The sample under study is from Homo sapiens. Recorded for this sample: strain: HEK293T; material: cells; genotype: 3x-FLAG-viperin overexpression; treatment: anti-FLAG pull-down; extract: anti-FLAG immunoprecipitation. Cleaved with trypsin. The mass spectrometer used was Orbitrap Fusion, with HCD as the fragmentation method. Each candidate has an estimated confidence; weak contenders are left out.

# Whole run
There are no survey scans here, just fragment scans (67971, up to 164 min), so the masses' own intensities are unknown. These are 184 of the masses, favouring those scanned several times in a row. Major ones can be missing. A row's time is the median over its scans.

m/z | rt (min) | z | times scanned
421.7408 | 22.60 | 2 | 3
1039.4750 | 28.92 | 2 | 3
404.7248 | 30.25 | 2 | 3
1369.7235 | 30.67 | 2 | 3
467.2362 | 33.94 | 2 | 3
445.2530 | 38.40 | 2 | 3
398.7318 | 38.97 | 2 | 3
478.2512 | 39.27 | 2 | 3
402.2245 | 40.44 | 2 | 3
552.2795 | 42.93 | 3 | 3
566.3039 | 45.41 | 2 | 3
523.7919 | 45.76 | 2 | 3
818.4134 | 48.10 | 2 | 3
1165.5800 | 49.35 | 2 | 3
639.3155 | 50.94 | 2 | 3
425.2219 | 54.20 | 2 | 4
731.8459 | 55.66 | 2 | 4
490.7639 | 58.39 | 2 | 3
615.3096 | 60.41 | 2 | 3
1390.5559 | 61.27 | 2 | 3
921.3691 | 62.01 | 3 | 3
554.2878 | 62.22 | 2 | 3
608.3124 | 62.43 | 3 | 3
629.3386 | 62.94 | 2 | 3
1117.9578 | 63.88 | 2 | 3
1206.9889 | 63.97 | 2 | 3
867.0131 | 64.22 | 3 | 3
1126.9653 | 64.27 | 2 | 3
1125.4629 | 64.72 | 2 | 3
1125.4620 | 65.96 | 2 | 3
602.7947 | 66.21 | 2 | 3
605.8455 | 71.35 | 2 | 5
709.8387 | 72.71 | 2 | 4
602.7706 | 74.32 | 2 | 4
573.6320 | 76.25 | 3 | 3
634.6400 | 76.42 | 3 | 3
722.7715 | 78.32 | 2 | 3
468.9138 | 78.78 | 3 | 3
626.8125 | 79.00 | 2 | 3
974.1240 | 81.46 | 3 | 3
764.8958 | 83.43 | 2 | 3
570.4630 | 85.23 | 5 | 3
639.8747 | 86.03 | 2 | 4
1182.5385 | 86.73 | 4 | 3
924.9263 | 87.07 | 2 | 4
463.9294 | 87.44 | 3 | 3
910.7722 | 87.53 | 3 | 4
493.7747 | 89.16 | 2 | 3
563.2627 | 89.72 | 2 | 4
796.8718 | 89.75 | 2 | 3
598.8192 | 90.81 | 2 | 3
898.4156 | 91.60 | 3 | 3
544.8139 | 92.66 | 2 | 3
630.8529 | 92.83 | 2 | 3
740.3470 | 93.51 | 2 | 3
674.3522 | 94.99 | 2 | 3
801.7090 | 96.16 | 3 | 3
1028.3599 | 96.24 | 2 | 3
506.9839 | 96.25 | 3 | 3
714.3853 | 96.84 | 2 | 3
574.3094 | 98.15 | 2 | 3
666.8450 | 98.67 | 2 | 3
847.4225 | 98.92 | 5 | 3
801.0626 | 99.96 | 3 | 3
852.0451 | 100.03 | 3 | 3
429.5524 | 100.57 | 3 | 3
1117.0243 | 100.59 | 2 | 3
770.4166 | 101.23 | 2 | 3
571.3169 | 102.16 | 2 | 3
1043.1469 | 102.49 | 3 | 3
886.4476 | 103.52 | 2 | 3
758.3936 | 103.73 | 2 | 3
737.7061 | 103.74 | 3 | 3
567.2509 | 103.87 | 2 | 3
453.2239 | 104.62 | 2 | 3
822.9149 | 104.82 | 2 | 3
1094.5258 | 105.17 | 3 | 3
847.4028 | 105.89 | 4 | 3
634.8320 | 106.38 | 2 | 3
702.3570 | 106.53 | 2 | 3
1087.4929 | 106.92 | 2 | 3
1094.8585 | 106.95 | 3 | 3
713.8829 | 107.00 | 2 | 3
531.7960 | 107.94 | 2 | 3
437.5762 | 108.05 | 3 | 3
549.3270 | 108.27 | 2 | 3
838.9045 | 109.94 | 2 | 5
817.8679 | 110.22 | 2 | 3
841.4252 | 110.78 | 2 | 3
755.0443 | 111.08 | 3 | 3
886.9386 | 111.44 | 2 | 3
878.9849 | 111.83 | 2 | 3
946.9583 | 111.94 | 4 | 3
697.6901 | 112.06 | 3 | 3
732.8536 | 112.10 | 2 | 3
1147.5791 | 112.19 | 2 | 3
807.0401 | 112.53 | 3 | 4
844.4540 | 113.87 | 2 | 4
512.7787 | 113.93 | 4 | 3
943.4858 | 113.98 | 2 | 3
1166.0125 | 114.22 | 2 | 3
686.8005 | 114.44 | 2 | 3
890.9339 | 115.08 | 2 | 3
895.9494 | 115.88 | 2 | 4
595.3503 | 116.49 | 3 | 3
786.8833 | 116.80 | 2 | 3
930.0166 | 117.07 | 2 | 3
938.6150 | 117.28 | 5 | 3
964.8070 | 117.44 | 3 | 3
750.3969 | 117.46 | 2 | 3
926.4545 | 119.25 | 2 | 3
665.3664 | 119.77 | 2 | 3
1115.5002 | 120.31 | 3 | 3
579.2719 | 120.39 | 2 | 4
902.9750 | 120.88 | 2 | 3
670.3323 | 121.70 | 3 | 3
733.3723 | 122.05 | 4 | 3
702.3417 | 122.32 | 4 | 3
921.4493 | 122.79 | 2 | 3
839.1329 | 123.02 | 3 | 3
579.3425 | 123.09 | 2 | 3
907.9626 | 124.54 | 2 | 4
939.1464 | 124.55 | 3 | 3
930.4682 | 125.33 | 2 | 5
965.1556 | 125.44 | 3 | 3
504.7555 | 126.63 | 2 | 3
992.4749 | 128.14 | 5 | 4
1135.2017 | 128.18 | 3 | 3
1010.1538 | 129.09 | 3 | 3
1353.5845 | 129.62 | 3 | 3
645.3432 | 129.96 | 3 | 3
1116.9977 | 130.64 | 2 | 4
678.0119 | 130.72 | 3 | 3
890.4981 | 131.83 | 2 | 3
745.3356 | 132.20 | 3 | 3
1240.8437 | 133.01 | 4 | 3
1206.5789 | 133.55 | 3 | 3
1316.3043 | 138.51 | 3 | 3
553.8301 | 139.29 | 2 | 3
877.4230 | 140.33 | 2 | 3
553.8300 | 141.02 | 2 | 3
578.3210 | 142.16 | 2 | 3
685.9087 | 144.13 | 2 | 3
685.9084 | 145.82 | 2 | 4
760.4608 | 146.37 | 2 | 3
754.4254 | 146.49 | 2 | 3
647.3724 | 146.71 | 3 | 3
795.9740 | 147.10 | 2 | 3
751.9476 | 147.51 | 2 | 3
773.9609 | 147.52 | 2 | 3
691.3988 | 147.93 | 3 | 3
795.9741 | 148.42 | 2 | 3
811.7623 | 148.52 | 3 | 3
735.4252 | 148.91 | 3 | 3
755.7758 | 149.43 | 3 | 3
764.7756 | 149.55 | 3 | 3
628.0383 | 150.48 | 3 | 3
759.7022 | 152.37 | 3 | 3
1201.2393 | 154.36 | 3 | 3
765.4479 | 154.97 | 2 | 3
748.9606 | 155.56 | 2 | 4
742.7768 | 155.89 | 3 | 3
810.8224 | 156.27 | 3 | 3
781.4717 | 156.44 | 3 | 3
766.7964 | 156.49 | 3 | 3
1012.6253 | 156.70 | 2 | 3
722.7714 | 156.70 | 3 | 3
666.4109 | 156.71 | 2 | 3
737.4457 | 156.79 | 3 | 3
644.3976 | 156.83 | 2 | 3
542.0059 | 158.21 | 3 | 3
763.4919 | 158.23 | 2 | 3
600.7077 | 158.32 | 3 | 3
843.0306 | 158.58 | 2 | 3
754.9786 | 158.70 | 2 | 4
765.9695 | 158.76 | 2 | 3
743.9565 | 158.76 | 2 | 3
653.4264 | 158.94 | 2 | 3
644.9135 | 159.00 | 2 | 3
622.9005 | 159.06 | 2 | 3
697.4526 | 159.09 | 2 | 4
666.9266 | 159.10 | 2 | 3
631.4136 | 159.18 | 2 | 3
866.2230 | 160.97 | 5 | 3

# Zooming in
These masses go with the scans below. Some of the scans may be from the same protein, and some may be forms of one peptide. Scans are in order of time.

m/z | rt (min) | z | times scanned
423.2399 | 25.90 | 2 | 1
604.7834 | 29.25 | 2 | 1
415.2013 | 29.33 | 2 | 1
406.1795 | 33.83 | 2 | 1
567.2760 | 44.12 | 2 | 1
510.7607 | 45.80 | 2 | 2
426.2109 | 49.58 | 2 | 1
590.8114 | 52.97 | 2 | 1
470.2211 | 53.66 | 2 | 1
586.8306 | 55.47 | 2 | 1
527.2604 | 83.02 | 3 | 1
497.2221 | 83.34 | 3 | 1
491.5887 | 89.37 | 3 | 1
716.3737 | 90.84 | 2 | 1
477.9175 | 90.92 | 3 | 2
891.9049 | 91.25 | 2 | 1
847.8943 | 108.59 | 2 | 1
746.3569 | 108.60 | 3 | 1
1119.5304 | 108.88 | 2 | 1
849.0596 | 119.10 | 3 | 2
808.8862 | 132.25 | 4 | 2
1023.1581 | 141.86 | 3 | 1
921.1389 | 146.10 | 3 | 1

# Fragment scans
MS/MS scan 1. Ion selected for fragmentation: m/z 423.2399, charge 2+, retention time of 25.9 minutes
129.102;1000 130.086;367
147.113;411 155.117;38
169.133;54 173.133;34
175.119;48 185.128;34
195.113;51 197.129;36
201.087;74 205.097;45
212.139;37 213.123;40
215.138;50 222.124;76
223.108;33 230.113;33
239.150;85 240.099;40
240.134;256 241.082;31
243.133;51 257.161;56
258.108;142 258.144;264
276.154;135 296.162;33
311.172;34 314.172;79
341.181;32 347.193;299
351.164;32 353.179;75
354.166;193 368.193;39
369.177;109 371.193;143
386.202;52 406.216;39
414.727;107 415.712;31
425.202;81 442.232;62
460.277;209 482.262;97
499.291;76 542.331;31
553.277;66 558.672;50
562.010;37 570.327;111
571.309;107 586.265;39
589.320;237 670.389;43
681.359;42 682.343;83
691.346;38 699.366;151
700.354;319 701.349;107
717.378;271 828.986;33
Explained peaks:
147.113 → y1 +K
276.154 → y2 +E
347.193 → y3 +A
460.277 → y4 +L
589.320 → y5 +E
717.378 → y6 +Q
257.161 → b2 +KQ
386.202 → b3 +E
499.291 → b4 +L
570.327 → b5 +A
699.366 → b6 +E
129.102 → y1-H2O
130.086 → y1-NH3
258.144 → y2-H2O
571.309 → y5-H2O
700.354 → y6-NH3
239.150 → b2-H2O
240.134 → b2-NH3
368.193 → b3-H2O
369.177 → b3-NH3
482.262 → b4-NH3
681.359 → b6-H2O
682.343 → b6-NH3
341.181 → b6-H2O^2+
542.331 → a5
414.727 → precursor-NH3^2+
185.128 → internal LA
201.087 → internal AE
215.138 → internal EL-CO
230.113 → internal QE-CO
240.099 → internal QE-H2O
243.133 → internal EL
258.108 → internal QE
296.162 → internal ELA-H2O
314.172 → internal ELA
353.179 → internal QEL-H2O
371.193 → internal QEL
442.232 → internal QELA
Best hit: KQELAEK, confident
Source protein: E3 ubiquitin-protein ligase TRIM21 (TRIM21, P19474)

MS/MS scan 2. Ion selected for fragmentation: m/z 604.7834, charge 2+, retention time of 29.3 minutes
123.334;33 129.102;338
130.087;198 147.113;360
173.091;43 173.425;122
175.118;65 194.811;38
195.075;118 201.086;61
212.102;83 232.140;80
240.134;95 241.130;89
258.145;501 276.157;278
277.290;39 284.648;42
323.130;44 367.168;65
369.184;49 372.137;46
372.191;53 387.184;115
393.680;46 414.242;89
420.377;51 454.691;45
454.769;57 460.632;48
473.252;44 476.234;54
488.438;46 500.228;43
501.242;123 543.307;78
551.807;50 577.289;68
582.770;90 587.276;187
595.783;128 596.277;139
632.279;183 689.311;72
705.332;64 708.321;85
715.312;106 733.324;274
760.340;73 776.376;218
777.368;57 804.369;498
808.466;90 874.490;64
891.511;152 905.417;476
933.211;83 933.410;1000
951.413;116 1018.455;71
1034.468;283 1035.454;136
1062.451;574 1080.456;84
Explained peaks:
147.113 → y1 +K
276.157 → y2 +E
476.234 → y4 +AE
577.289 → y5 +T
708.321 → y6 +M
951.413 → y8 +NE
501.242 → b4
632.279 → b5 +M
733.324 → b6 +T
367.168 → b6^2+
804.369 → b7 +A
933.410 → b8 +E
1062.451 → b9 +E
129.102 → y1-H2O
130.087 → y1-NH3
258.145 → y2-H2O
387.184 → y3-H2O
241.130 → b2-NH3
715.312 → b6-H2O
393.680 → b7-H2O^2+
705.332 → a6
776.376 → a7
905.417 → a8
595.783 → precursor-H2O^2+
596.277 → precursor-NH3^2+
173.091 → internal TA
201.086 → internal AE
Best hit: TRNEMTAEEK, confident
Source protein: FACT complex subunit SPT16 (SUPT16H, Q9Y5B9)

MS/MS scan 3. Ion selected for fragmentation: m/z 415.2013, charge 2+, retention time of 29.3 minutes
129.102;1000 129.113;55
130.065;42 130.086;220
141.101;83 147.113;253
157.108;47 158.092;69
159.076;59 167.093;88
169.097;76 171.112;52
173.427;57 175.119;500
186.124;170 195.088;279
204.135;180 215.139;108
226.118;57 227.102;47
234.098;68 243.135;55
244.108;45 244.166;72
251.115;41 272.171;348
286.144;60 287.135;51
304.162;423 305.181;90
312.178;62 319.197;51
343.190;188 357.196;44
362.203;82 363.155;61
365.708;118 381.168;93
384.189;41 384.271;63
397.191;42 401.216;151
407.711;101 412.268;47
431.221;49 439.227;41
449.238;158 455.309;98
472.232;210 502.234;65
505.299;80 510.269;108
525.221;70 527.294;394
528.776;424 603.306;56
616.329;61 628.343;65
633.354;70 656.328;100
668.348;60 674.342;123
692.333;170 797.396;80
Explained peaks:
147.113 → y1 +K
204.135 → y2 +G
305.181 → y3 +T
362.203 → y4 +G
449.238 → y5 +S
692.333 → y7 +GW
195.088 → b2 +HG
381.168 → b3 +W
525.221 → b5 +SG
129.102 → y1-H2O
130.086 → y1-NH3
186.124 → y2-H2O
431.221 → y5-H2O
363.155 → b3-H2O
167.093 → a2
Best hit: HGWSGTGK, confident
Source protein: Torsin-3A (TOR3A, Q9H497)

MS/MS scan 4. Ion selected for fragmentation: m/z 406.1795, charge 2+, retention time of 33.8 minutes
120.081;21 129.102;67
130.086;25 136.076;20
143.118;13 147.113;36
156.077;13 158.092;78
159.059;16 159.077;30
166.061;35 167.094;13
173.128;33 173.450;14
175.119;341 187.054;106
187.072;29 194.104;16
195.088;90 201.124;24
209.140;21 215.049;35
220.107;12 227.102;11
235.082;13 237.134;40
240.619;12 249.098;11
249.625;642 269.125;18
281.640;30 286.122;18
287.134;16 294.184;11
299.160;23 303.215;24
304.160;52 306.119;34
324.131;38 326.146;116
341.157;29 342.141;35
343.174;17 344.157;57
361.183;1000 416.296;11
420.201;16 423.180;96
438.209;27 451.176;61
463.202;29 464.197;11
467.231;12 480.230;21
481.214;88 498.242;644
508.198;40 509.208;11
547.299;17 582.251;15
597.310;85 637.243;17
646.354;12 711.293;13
Explained peaks:
175.119 → y1 +R
304.160 → y2 +E
361.183 → y3 +G
498.242 → y4 +H
249.625 → y4^2+
597.310 → y5 +V
299.160 → y5^2+
215.049 → b2 +C[+39.9949]A
451.176 → b4 +VH
508.198 → b5 +G
637.243 → b6 +E
158.092 → y1-NH3
287.134 → y2-NH3
343.174 → y3-H2O
344.157 → y3-NH3
480.230 → y4-H2O
481.214 → y4-NH3
240.619 → y4-H2O^2+
187.054 → a2
286.122 → a3
423.180 → a4
159.077 → internal GE-CO
167.094 → internal HG-CO
187.072 → internal GE
195.088 → internal HG
209.140 → internal VH-CO
237.134 → internal VH
306.119 → internal HGE-H2O
324.131 → internal HGE
Best hit: C[+39.9949]AVHGER, leaning
Source protein: E3 ubiquitin-protein ligase TRIM21 (TRIM21, P19474), if the peptide is right

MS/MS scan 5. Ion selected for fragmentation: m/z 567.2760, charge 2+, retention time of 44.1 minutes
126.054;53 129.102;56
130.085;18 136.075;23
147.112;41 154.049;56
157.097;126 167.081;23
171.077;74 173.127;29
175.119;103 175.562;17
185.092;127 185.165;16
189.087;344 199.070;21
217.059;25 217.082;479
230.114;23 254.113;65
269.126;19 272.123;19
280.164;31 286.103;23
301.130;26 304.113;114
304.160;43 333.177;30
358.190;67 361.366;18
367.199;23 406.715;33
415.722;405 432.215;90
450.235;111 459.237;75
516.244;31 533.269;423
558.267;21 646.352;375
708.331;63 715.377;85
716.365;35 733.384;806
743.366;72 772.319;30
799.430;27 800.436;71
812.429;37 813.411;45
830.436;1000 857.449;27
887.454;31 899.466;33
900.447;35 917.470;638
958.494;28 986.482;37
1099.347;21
Explained peaks:
175.119 → y1 +R
304.160 → y2 +E
432.215 → y3 +Q
533.269 → y4 +T
646.352 → y5 +L
733.384 → y6 +S
367.199 → y6^2+
830.436 → y7 +P
415.722 → y7^2+
917.470 → y8 +S
459.237 → y8^2+
217.082 → b2 +SE
304.113 → b3 +S
516.244 → y4-NH3
715.377 → y6-H2O
716.365 → y6-NH3
358.190 → y6-H2O^2+
812.429 → y7-H2O
813.411 → y7-NH3
406.715 → y7-H2O^2+
899.466 → y8-H2O
900.447 → y8-NH3
450.235 → y8-H2O^2+
199.070 → b2-H2O
286.103 → b3-H2O
189.087 → a2
558.267 → precursor-H2O^2+
157.097 → internal SP-CO
167.081 → internal SP-H2O
185.092 → internal SP
230.114 → internal TQ
254.113 → internal SPS-H2O
272.123 → internal SPS
Best hit: SESPSLTQER, confident
Source protein: Fanconi anemia group D2 protein (FANCD2, Q9BXW9)

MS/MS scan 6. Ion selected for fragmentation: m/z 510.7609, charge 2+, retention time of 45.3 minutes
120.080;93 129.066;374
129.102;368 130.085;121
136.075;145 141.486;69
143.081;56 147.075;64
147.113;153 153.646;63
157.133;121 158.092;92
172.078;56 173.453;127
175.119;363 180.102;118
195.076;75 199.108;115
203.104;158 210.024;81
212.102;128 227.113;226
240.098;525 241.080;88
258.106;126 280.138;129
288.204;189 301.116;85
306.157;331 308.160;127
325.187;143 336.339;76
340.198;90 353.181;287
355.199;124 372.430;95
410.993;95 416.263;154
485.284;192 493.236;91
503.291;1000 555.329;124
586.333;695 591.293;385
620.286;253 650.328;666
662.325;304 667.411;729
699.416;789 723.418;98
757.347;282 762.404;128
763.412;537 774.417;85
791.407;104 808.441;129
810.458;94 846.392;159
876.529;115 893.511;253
Explained peaks:
175.119 → y1 +R
288.204 → y2 +I
416.263 → y3 +Q
503.291 → y4 +S
650.328 → y5 +M[+15.9949]
763.412 → y6 +L
258.106 → b2 +EQ
846.392 → b7
158.092 → y1-NH3
485.284 → y4-H2O
586.333 → y5-CH4SO
699.416 → y6-CH4SO
240.098 → b2-H2O
241.080 → b2-NH3
353.181 → b3-H2O
Best hit: EQLM[+15.9949]SQIR, confident
Source protein: Torsin-3A (TOR3A, Q9H497)

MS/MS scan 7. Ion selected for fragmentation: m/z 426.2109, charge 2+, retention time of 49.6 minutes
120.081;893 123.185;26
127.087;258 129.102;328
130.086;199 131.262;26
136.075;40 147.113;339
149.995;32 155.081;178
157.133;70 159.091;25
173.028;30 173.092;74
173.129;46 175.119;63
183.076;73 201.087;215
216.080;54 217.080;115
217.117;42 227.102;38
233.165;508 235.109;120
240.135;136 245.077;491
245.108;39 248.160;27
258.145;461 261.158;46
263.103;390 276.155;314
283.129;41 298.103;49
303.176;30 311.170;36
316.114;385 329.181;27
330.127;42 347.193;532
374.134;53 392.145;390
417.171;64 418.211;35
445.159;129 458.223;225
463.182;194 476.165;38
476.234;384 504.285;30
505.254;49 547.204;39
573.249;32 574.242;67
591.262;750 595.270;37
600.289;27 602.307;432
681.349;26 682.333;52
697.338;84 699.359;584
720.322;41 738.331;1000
Explained peaks:
147.113 → y1 +K
276.155 → y2 +E
347.193 → y3 +A
476.234 → y4 +E
591.262 → y5 +D
738.331 → y6 +F
261.158 → b2 +IF
129.102 → y1-H2O
130.086 → y1-NH3
258.145 → y2-H2O
329.181 → y3-H2O
458.223 → y4-H2O
573.249 → y5-H2O
720.322 → y6-H2O
233.165 → a2
173.092 → internal EA-CO
183.076 → internal EA-H2O
201.087 → internal EA
217.080 → internal DE-CO
235.109 → internal FD-CO
245.077 → internal DE
263.103 → internal FD
298.103 → internal DEA-H2O
316.114 → internal DEA
330.127 → internal EAE
374.134 → internal FDE-H2O
392.145 → internal FDE
445.159 → internal DEAE
463.182 → internal FDEA
120.081 → immonium F
Best hit: IFDEAEK, confident
Source protein: Torsin-3A (TOR3A, Q9H497)

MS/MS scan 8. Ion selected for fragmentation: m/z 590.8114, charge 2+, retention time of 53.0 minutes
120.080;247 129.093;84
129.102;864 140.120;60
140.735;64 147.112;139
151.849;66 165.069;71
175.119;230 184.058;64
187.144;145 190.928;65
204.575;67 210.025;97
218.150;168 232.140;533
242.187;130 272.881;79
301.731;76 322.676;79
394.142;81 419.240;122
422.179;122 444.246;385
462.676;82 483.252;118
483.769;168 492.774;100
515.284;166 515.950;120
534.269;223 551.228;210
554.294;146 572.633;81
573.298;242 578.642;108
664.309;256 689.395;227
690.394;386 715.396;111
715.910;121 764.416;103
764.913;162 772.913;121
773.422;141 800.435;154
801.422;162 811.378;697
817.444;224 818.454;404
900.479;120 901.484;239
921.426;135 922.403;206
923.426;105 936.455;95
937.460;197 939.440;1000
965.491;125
Explained peaks:
175.119 → y1 +R
422.179 → y3 +C[+57.0215]S
551.228 → y4 +E
664.309 → y5 +L
811.378 → y6 +F
939.440 → y7 +Q
534.269 → y8^2+ +K
242.187 → b2 +LK
921.426 → y7-H2O
922.403 → y7-NH3
120.080 → immonium F
Best hit: LKQFLEC[+57.0215]SR, confident
Source protein: Importin-11 (IPO11, Q9UI26)

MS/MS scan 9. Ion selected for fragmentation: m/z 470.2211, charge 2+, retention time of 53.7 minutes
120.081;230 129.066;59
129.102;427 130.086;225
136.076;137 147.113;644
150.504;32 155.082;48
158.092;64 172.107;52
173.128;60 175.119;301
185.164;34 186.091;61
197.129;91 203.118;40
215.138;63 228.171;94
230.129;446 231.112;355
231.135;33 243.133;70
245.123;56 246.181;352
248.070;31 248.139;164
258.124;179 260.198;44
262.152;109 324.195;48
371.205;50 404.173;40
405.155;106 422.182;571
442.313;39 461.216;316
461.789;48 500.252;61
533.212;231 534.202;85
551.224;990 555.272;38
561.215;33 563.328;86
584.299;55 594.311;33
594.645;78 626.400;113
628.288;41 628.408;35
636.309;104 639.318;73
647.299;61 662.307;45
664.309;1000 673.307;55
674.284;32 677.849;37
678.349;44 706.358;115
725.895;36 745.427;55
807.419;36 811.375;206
Compared with scan 8, this peptide measures about 241.18 Da lighter. The peaks in common include scan 8's y1, y3, y4, y5 and y6.
Explained peaks:
175.119 → y1 +R
262.152 → y2 +S
422.182 → y3 +C[+57.0215]
551.224 → y4 +E
664.309 → y5 +L
811.375 → y6 +F
158.092 → y1-NH3
245.123 → y2-NH3
404.173 → y3-H2O
405.155 → y3-NH3
533.212 → y4-H2O
534.202 → y4-NH3
258.124 → b2-H2O
371.205 → b3-H2O
500.252 → b4-H2O
248.139 → a2
461.216 → precursor-H2O^2+
215.138 → internal LE-CO
243.133 → internal LE
248.070 → internal C[+57.0215]S
120.081 → immonium F
Best hit: QFLEC[+57.0215]SR, confident
Source protein: Importin-11 (IPO11, Q9UI26)

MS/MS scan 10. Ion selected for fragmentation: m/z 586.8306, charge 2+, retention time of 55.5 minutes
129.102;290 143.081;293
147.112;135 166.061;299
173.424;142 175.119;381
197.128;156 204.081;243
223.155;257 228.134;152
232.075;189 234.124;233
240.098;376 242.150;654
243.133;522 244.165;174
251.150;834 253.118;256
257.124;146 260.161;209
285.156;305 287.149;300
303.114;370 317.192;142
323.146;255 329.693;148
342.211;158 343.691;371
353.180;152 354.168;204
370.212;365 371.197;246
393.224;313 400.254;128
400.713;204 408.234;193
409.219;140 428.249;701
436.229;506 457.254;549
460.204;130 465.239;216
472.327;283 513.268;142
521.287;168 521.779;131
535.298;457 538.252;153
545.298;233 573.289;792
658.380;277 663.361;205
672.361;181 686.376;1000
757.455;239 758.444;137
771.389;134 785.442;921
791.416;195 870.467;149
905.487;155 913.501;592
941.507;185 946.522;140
Explained peaks:
260.161 → y2 +QL
251.150 → b2 +LH
436.229 → b4 +GQ
573.289 → b5 +H
287.149 → b5^2+
686.376 → b6 +L
343.691 → b6^2+
785.442 → b7 +V
393.224 → b7^2+
913.501 → b8 +Q
457.254 → b8^2+
521.287 → b9^2+ +Q
242.150 → y2-H2O
243.133 → y2-NH3
370.212 → y3-H2O
371.197 → y3-NH3
905.487 → y8-NH3
521.779 → y9-NH3^2+
223.155 → a2
408.234 → a4
545.298 → a5
658.380 → a6
228.134 → internal VQ
257.124 → internal QQ
323.146 → internal HGQ
460.204 → internal HGQH
Best hit: LHGQHLVQQL, confident
Source protein: Torsin-3A (TOR3A, Q9H497)

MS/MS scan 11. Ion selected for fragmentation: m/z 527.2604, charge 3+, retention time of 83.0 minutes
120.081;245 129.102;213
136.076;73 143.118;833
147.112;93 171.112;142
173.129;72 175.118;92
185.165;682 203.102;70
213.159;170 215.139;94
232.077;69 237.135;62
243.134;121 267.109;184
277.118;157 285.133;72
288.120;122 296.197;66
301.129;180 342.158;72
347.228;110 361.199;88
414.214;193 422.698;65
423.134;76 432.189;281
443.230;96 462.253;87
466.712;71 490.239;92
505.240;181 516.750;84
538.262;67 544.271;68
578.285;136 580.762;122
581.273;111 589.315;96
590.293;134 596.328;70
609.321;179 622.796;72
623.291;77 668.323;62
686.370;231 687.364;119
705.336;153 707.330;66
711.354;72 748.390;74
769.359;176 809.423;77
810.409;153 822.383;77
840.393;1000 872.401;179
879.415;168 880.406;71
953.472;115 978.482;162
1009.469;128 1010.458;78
Explained peaks:
432.189 → y3 +HEF
668.323 → y5 +HV
872.401 → y7 +GF
1009.469 → y8 +H
505.240 → y8^2+
590.293 → y10^2+ +GL
705.336 → y12^2+ +TE
171.112 → b2 +GL
277.118 → y2-H2O
581.273 → y10-H2O^2+
143.118 → a2
288.120 → internal TEG
342.158 → internal HGF
120.081 → immonium F
Best hit: GLTEGLHGFHVHEF, fairly confident
Source protein: Superoxide dismutase [Cu-Zn] (SOD1, P00441)

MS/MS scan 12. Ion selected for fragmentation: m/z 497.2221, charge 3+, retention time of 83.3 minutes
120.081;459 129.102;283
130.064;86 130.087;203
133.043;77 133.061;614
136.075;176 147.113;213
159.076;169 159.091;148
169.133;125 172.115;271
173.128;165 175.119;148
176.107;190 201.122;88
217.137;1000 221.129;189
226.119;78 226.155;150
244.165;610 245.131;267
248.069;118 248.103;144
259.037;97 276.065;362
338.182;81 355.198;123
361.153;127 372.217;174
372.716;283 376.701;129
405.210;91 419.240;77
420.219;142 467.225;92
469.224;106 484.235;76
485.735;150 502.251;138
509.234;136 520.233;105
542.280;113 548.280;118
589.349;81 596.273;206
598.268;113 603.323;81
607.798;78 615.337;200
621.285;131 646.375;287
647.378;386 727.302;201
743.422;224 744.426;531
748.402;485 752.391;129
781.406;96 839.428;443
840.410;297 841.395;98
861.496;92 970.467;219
Explained peaks:
147.113 → y1 +K
244.165 → y2 +P
502.251 → y4 +EE
615.337 → y5 +L
752.391 → y6 +H
376.701 → y6^2+
839.428 → y7 +S
420.219 → y7^2+
970.467 → y8 +M
485.735 → y8^2+
542.280 → y9^2+ +L
607.798 → y10^2+ +M
276.065 → b2 +DC[+57.0215]
129.102 → y1-H2O
130.087 → y1-NH3
226.155 → y2-H2O
355.198 → y3-H2O
484.235 → y4-H2O
248.069 → a2
338.182 → internal SHL
467.225 → internal SHLE
469.224 → internal LMSH
509.234 → internal HLEE
133.043 → immonium C(cam)
Best hit: DC[+57.0215]MLMSHLEEPK, confident
Source protein: Importin-11 (IPO11, Q9UI26)

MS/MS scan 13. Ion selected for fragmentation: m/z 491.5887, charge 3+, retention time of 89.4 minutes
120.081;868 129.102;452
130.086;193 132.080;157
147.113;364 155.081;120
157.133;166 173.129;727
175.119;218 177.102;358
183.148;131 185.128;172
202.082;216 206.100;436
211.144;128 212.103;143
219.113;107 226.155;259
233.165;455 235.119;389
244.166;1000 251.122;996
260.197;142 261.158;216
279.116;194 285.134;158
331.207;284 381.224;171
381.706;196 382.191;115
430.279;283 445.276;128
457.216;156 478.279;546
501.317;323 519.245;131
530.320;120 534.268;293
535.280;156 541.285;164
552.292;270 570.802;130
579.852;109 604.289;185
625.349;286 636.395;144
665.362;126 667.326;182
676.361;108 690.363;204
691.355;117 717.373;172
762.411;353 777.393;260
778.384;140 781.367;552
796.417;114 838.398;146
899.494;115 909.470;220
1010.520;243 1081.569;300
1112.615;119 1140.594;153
Explained peaks:
147.113 → y1 +K
244.166 → y2 +P
381.224 → y3 +H
478.279 → y4 +P
625.349 → y5 +F
762.411 → y6 +H
381.706 → y6^2+
909.470 → y7 +F
1010.520 → y8 +T
1081.569 → y9 +A
541.285 → y9^2+
279.116 → b2 +MF
129.102 → y1-H2O
130.086 → y1-NH3
226.155 → y2-H2O
251.122 → a2
382.191 → internal HFP
457.216 → internal ATFH
519.245 → internal HFPH
120.081 → immonium F
Best hit: MFIATFHFPHPK, confident
Source protein: Torsin-3A (TOR3A, Q9H497)

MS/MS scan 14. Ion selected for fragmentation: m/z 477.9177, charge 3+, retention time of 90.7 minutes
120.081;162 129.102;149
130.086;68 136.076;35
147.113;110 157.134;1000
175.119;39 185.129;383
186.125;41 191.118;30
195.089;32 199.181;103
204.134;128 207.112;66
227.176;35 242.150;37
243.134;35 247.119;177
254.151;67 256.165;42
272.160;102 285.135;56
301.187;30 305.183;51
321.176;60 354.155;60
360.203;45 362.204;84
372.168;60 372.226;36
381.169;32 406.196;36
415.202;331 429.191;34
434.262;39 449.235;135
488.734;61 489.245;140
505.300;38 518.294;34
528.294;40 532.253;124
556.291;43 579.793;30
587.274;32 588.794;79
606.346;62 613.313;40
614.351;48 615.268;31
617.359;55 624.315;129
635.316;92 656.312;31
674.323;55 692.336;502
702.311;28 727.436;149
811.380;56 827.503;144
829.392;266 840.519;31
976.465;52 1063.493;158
Relative to scan 3, the neutral mass is about 602.34 Da heavier. Recurring here: scan 3's y1, y2, y3, y4, y5 and y7.
Explained peaks:
147.113 → y1 +K
204.134 → y2 +G
305.183 → y3 +T
362.204 → y4 +G
449.235 → y5 +S
635.316 → y6 +W
692.336 → y7 +G
829.392 → y8 +H
415.202 → y8^2+
976.465 → y9 +F
488.734 → y9^2+
1063.493 → y10 +S
532.253 → y10^2+
588.794 → y11^2+ +L
624.315 → y12^2+ +A
185.129 → b2 +AL
256.165 → b3 +A
129.102 → y1-H2O
130.086 → y1-NH3
186.125 → y2-H2O
674.323 → y7-H2O
811.380 → y8-H2O
406.196 → y8-H2O^2+
579.793 → y11-H2O^2+
157.134 → a2
195.089 → internal HG
254.151 → internal ALS-H2O
272.160 → internal ALS
285.135 → internal FH
354.155 → internal SFH-H2O
372.168 → internal SFH
381.169 → internal HGW
429.191 → internal SFHG
120.081 → immonium F
Best hit: ALALSFHGWSGTGK, confident
Source protein: Torsin-3A (TOR3A, Q9H497)

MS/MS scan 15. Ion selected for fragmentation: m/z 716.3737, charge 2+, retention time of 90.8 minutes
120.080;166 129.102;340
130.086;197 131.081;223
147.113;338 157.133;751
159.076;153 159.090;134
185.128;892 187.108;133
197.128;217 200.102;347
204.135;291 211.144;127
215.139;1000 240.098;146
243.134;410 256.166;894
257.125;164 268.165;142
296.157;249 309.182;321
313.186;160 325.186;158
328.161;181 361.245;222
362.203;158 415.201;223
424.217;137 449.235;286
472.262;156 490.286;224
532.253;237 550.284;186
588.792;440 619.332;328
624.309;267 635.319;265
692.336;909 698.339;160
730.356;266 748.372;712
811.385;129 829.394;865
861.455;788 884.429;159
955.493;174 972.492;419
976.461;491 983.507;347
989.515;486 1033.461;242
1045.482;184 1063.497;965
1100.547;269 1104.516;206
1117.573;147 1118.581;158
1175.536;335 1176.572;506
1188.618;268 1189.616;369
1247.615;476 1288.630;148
Same neutral mass as scan 14, in a different charge state and at about the same time. Shared peaks include that scan's y7, y8, y8^2+, y9, y10, y10^2+, y11^2+ and y12^2+.
Explained peaks:
147.113 → y1 +K
204.135 → y2 +G
362.203 → y4 +GT
449.235 → y5 +S
635.319 → y6 +W
692.336 → y7 +G
829.394 → y8 +H
415.201 → y8^2+
976.461 → y9 +F
1063.497 → y10 +S
532.253 → y10^2+
1176.572 → y11 +L
588.792 → y11^2+
1247.615 → y12 +A
624.309 → y12^2+
185.128 → b2 +AL
256.166 → b3 +A
983.507 → b9
129.102 → y1-H2O
130.086 → y1-NH3
187.108 → y2-NH3
811.385 → y8-H2O
1045.482 → y10-H2O
157.133 → a2
131.081 → internal GT-CO
159.076 → internal GT
120.080 → immonium F
159.090 → immonium W
Best hit: ALALSFHGWSGTGK, confident
Source protein: Torsin-3A (TOR3A, Q9H497)

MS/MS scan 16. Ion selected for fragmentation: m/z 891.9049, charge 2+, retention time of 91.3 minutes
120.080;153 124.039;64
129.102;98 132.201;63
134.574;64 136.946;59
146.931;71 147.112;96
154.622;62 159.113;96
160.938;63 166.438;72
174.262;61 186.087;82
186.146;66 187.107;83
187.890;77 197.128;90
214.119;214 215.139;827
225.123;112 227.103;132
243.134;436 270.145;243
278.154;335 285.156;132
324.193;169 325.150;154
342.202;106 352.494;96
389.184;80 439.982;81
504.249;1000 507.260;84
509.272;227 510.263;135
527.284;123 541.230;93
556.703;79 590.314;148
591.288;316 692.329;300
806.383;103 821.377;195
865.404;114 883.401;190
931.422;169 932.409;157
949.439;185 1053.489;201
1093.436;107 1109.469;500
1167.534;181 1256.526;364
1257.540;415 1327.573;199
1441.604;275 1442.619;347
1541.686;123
Explained peaks:
147.112 → y1 +K
278.154 → y2 +M
504.249 → y4 +PE
591.288 → y5 +S
692.329 → y6 +T
821.377 → y7 +E
949.439 → y8 +Q
1109.469 → y9 +C[+57.0215]
1256.526 → y10 +F
1327.573 → y11 +A
1441.604 → y12 +N
243.134 → b2 +EI
342.202 → b3 +V
527.284 → b5 +NA
129.102 → y1-H2O
389.184 → y3-H2O
931.422 → y8-H2O
932.409 → y8-NH3
225.123 → b2-H2O
324.193 → b3-H2O
509.272 → b5-H2O
510.263 → b5-NH3
215.139 → a2
883.401 → precursor-NH3^2+
186.087 → internal NA
214.119 → internal VN
227.103 → internal PE
285.156 → internal VNA
120.080 → immonium F
1442.619 → y12 13C
Best hit: EIVNAFC[+57.0215]QETSPEMK, confident
Source protein: Fanconi anemia group D2 protein (FANCD2, Q9BXW9)

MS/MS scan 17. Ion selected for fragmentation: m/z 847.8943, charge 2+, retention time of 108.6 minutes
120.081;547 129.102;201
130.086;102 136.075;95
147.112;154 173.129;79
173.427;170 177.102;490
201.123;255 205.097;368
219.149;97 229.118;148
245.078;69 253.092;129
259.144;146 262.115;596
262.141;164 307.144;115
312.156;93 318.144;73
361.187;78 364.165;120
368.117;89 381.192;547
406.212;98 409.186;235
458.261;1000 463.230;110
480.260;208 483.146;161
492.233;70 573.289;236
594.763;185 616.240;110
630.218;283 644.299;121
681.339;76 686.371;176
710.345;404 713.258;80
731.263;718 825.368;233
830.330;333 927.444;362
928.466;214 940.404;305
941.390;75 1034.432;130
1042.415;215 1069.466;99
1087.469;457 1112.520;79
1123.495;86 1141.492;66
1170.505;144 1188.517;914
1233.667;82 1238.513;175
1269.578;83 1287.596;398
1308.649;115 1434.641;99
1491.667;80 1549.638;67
Explained peaks: none
Best hit: not identified

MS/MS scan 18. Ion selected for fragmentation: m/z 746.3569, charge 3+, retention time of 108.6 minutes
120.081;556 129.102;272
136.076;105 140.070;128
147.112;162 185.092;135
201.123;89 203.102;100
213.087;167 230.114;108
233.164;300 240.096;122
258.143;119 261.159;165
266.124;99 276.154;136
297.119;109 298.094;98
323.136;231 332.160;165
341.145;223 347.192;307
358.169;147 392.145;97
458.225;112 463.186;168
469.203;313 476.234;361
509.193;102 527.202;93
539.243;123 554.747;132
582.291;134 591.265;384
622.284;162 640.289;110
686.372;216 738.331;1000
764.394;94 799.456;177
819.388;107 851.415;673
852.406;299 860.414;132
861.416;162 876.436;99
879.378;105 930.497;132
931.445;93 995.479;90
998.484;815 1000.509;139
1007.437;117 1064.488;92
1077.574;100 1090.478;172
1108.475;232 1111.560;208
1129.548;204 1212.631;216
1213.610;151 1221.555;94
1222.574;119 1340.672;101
Relative to scan 7, the neutral mass is about 1385.64 Da heavier. Recurring here: scan 7's y1, y2, y3, y4, y5 and y6.
Explained peaks:
147.112 → y1 +K
276.154 → y2 +E
347.192 → y3 +A
476.234 → y4 +E
591.265 → y5 +D
738.331 → y6 +F
851.415 → y7 +I
998.484 → y8 +F
1111.560 → y9 +L
1212.631 → y10 +T
1340.672 → y11 +Q
819.388 → y13^2+ +C[+57.0215]H
129.102 → y1-H2O
258.143 → y2-H2O
458.225 → y4-H2O
931.445 → y15-NH3^2+
995.479 → y16-NH3^2+
213.087 → b2-H2O
341.145 → b3-H2O
469.203 → b4-H2O
582.291 → b5-H2O
879.378 → b7-H2O
1007.437 → b8-H2O
1108.475 → b9-H2O
554.747 → b9-H2O^2+
1221.555 → b10-H2O
203.102 → a2
230.114 → internal TQ
233.164 → internal LF-CO
261.159 → internal LF
266.124 → internal HQ
298.094 → internal C[+57.0215]H
358.169 → internal TQQ
392.145 → internal FDE
463.186 → internal FDEA
527.202 → internal C[+57.0215]HQT
539.243 → internal QLC[+57.0215]H
120.081 → immonium F
Best hit: ETQQLC[+57.0215]HQTLFIFDEAEK, confident
Source protein: Torsin-3A (TOR3A, Q9H497)

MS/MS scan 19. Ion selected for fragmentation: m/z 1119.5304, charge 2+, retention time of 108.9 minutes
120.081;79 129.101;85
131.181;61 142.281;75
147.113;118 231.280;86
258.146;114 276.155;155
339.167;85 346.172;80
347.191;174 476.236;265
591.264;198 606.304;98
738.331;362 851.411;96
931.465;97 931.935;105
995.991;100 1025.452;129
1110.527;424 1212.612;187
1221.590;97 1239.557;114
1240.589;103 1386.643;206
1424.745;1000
Explained peaks:
147.113 → y1 +K
276.155 → y2 +E
347.191 → y3 +A
476.236 → y4 +E
591.264 → y5 +D
738.331 → y6 +F
851.411 → y7 +I
1212.612 → y10 +TLF
1025.452 → b8
1239.557 → b10 +TL
1386.643 → b11 +F
129.101 → y1-H2O
258.146 → y2-H2O
1110.527 → precursor-NH3^2+
120.081 → immonium F
Best hit: ETQQLC[+57.0215]HQTLFIFDEAEK at M+1, confident
Source protein: Torsin-3A (TOR3A, Q9H497)

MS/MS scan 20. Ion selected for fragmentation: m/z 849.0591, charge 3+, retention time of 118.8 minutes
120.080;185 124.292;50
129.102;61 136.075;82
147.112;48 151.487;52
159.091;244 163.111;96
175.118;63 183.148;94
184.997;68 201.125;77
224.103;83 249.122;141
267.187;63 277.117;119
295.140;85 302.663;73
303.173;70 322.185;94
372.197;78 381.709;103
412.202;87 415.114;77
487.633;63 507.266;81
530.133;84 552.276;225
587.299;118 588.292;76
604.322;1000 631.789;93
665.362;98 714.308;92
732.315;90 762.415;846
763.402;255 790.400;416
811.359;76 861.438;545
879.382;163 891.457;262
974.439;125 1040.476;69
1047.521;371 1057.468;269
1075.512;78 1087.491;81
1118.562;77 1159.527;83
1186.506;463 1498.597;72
Explained peaks:
175.118 → y1 +R
303.173 → y2 +Q
507.266 → y4 +GF
604.322 → y5 +P
302.663 → y5^2+
790.400 → y6 +W
861.438 → y7 +A
1047.521 → y8 +W
1118.562 → y9 +A
1087.491 → y19^2+
372.197 → b4
1057.468 → b10
1186.506 → b11 +E
714.308 → b14^2+ +PGS
587.299 → y5-NH3
412.202 → b8-H2O^2+
120.080 → immonium F
159.091 → immonium W
Best hit: GASRPWEGTDEPGSAWAWPGFQR, confident
Source protein: Torsin-3A (TOR3A, Q9H497)

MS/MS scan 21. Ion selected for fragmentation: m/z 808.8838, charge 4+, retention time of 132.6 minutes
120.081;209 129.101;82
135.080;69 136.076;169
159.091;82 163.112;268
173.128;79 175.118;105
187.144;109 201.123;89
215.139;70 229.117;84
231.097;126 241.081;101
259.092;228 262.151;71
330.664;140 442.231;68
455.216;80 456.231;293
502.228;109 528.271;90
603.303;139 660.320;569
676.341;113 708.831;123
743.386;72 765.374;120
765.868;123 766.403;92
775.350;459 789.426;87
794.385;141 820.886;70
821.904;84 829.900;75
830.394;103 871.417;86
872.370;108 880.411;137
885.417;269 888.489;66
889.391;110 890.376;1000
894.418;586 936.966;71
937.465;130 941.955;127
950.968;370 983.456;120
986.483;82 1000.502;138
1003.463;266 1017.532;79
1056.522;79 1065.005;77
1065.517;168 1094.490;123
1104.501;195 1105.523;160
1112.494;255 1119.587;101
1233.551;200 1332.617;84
Explained peaks:
175.118 → y1 +R
262.151 → y2 +S
456.231 → y4 +GH
603.303 → y5 +F
660.320 → y6 +G
330.664 → y6^2+
775.350 → y7 +N[+0.9840]
890.376 → y8 +D
1003.463 → y9 +I
502.228 → y9^2+
1104.501 → y10 +T
1233.551 → y11 +E
1332.617 → y12 +V
259.092 → b2 +EE
983.456 → b8
1112.494 → b9 +E
794.385 → b13^2+
829.900 → b14^2+ +A
894.418 → b15^2+ +E
950.968 → b16^2+ +I
1000.502 → b17^2+ +V
1065.005 → b18^2+ +E
872.370 → y8-H2O
241.081 → b2-H2O
455.216 → b4-H2O
1094.490 → b9-H2O
820.886 → b14-H2O^2+
885.417 → b15-H2O^2+
941.955 → b16-H2O^2+
1056.522 → b18-NH3^2+
231.097 → a2
187.144 → internal IT-CO
201.123 → internal VE-CO
215.139 → internal IT
229.117 → internal VE
442.231 → internal LQAE
676.341 → internal PHLQAE
120.081 → immonium F
Best hit: EEITMEHLEPHLQAEIVETIDN[+0.9840]GFGHSR, confident
Source protein: Torsin-3A (TOR3A, Q9H497)

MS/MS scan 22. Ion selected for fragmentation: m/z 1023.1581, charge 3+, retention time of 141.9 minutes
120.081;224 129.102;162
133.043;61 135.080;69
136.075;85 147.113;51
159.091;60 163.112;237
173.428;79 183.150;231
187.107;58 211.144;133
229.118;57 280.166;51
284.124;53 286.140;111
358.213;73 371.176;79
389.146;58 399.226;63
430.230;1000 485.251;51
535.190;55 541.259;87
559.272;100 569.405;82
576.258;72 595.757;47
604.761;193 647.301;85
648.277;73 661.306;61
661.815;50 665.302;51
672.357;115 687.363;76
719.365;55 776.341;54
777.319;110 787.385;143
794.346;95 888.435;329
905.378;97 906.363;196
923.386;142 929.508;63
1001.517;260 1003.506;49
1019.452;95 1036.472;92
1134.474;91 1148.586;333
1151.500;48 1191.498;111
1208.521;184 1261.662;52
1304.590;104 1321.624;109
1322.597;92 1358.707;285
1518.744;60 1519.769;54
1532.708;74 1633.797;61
Explained peaks:
147.113 → y1 +K
430.230 → y4 +PGE
559.272 → y5 +E
672.357 → y6 +L
787.385 → y7 +D
888.435 → y8 +T
1001.517 → y9 +L
1148.586 → y10 +F
1261.662 → y11 +I
1358.707 → y12 +P
1518.744 → y13 +C[+57.0215]
1633.797 → y14 +D
665.302 → b6
794.346 → b7 +E
923.386 → b8 +E
1036.472 → b9 +I
1151.500 → b10 +D
576.258 → b10^2+
1208.521 → b11 +G
604.761 → b11^2+
661.306 → b12^2+ +L
129.102 → y1-H2O
541.259 → y5-H2O
535.190 → b5-NH3
648.277 → b6-NH3
776.341 → b7-H2O
777.319 → b7-NH3
905.378 → b8-H2O
906.363 → b8-NH3
1019.452 → b9-NH3
1134.474 → b10-NH3
1191.498 → b11-NH3
595.757 → b11-H2O^2+
1304.590 → b12-NH3
1532.708 → b14-NH3
183.150 → internal PI-CO
211.144 → internal PI
229.118 → internal ID
284.124 → internal EPG
286.140 → internal IDG
358.213 → internal PIF
371.176 → internal C[+57.0215]PI
399.226 → internal IDGL
120.081 → immonium F
133.043 → immonium C(cam)
Best hit: QHN[+0.9840]GNLEEIDGLLDC[+57.0215]PIFLTDLEPGEK, fairly confident; QHNGN[+0.9840]LEEIDGLLDC[+57.0215]PIFLTDLEPGEK, doubtful
Too few site-determining ions to place the modification firmly.
Source protein: Fanconi anemia group D2 protein (FANCD2, Q9BXW9)

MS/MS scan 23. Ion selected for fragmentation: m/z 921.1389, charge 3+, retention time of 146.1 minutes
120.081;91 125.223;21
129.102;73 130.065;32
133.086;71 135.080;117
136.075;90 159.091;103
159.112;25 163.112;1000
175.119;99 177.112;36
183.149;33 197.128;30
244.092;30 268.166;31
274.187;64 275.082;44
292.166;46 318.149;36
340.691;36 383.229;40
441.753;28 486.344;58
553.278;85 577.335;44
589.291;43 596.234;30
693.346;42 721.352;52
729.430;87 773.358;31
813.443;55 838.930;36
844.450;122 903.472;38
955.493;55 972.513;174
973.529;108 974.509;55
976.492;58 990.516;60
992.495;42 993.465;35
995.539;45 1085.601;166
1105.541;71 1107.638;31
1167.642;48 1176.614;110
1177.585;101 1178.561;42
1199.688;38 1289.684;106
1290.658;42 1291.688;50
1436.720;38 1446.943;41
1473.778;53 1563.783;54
Explained peaks:
175.119 → y1 +R
274.187 → y2 +V
486.344 → y4 +LV
729.430 → y6 +QD
844.450 → y7 +D
972.513 → y8 +Q
1085.601 → y9 +L
813.443 → b7
976.492 → b8 +Y
1105.541 → b9 +E
553.278 → b9^2+
1289.684 → b11 +AI
838.930 → b14^2+ +C[+57.0215]NL
955.493 → y8-NH3
773.358 → b13-H2O^2+
136.075 → immonium Y
Best hit: SDLRPMLYEAIC[+57.0215]NLLQDQDLVVR, fairly confident
Source protein: Importin-11 (IPO11, Q9UI26)

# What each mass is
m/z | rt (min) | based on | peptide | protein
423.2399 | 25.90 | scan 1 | KQELAEK | TRIM21
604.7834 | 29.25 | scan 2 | TRNEMTAEEK | SUPT16H
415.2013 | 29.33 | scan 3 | HGWSGTGK | TOR3A
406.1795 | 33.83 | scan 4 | C[+39.9949]AVHGER (uncertain) | TRIM21, if the peptide is right
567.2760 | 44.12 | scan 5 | SESPSLTQER | FANCD2
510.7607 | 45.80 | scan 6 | EQLM[+15.9949]SQIR | TOR3A
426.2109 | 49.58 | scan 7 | IFDEAEK | TOR3A
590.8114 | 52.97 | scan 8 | LKQFLEC[+57.0215]SR | IPO11
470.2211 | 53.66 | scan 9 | QFLEC[+57.0215]SR | IPO11
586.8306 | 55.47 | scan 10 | LHGQHLVQQL | TOR3A
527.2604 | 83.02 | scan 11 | GLTEGLHGFHVHEF | SOD1
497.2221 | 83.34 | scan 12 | DC[+57.0215]MLMSHLEEPK | IPO11
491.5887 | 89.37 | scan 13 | MFIATFHFPHPK | TOR3A
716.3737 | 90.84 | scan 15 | ALALSFHGWSGTGK | TOR3A
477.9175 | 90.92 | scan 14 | ALALSFHGWSGTGK | TOR3A
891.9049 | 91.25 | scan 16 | EIVNAFC[+57.0215]QETSPEMK | FANCD2
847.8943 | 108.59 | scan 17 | no label | -
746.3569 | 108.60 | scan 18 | ETQQLC[+57.0215]HQTLFIFDEAEK | TOR3A
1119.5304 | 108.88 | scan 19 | ETQQLC[+57.0215]HQTLFIFDEAEK at M+1 | TOR3A
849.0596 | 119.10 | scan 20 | GASRPWEGTDEPGSAWAWPGFQR | TOR3A
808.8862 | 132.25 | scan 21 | EEITMEHLEPHLQAEIVETIDN[+0.9840]GFGHSR | TOR3A
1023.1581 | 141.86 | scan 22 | QHN[+0.9840]GNLEEIDGLLDC[+57.0215]PIFLTDLEPGEK (site uncertain) | FANCD2
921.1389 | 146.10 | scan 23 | SDLRPMLYEAIC[+57.0215]NLLQDQDLVVR | IPO11

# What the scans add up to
- Scans 3, 6, 7, 10, 13, 14, 15, 18, 19, 20 and 21: 9 peptides of Torsin-3A (TOR3A, Q9H497). These scans cover residues 25-47, 134-143, 160-173, 196-207, 214-239 and 295-322 of its 397 residues.
- Scans 5, 16 and 22: 3 peptides of Fanconi anemia group D2 protein (FANCD2, Q9BXW9). These scans cover residues 590-599, 744-770 and 795-809 of its 1451 residues.
- Scans 8, 9, 12 and 23: 4 peptides of Importin-11 (IPO11, Q9UI26). These scans cover residues 246-254, 510-532 and 893-904 of its 975 residues.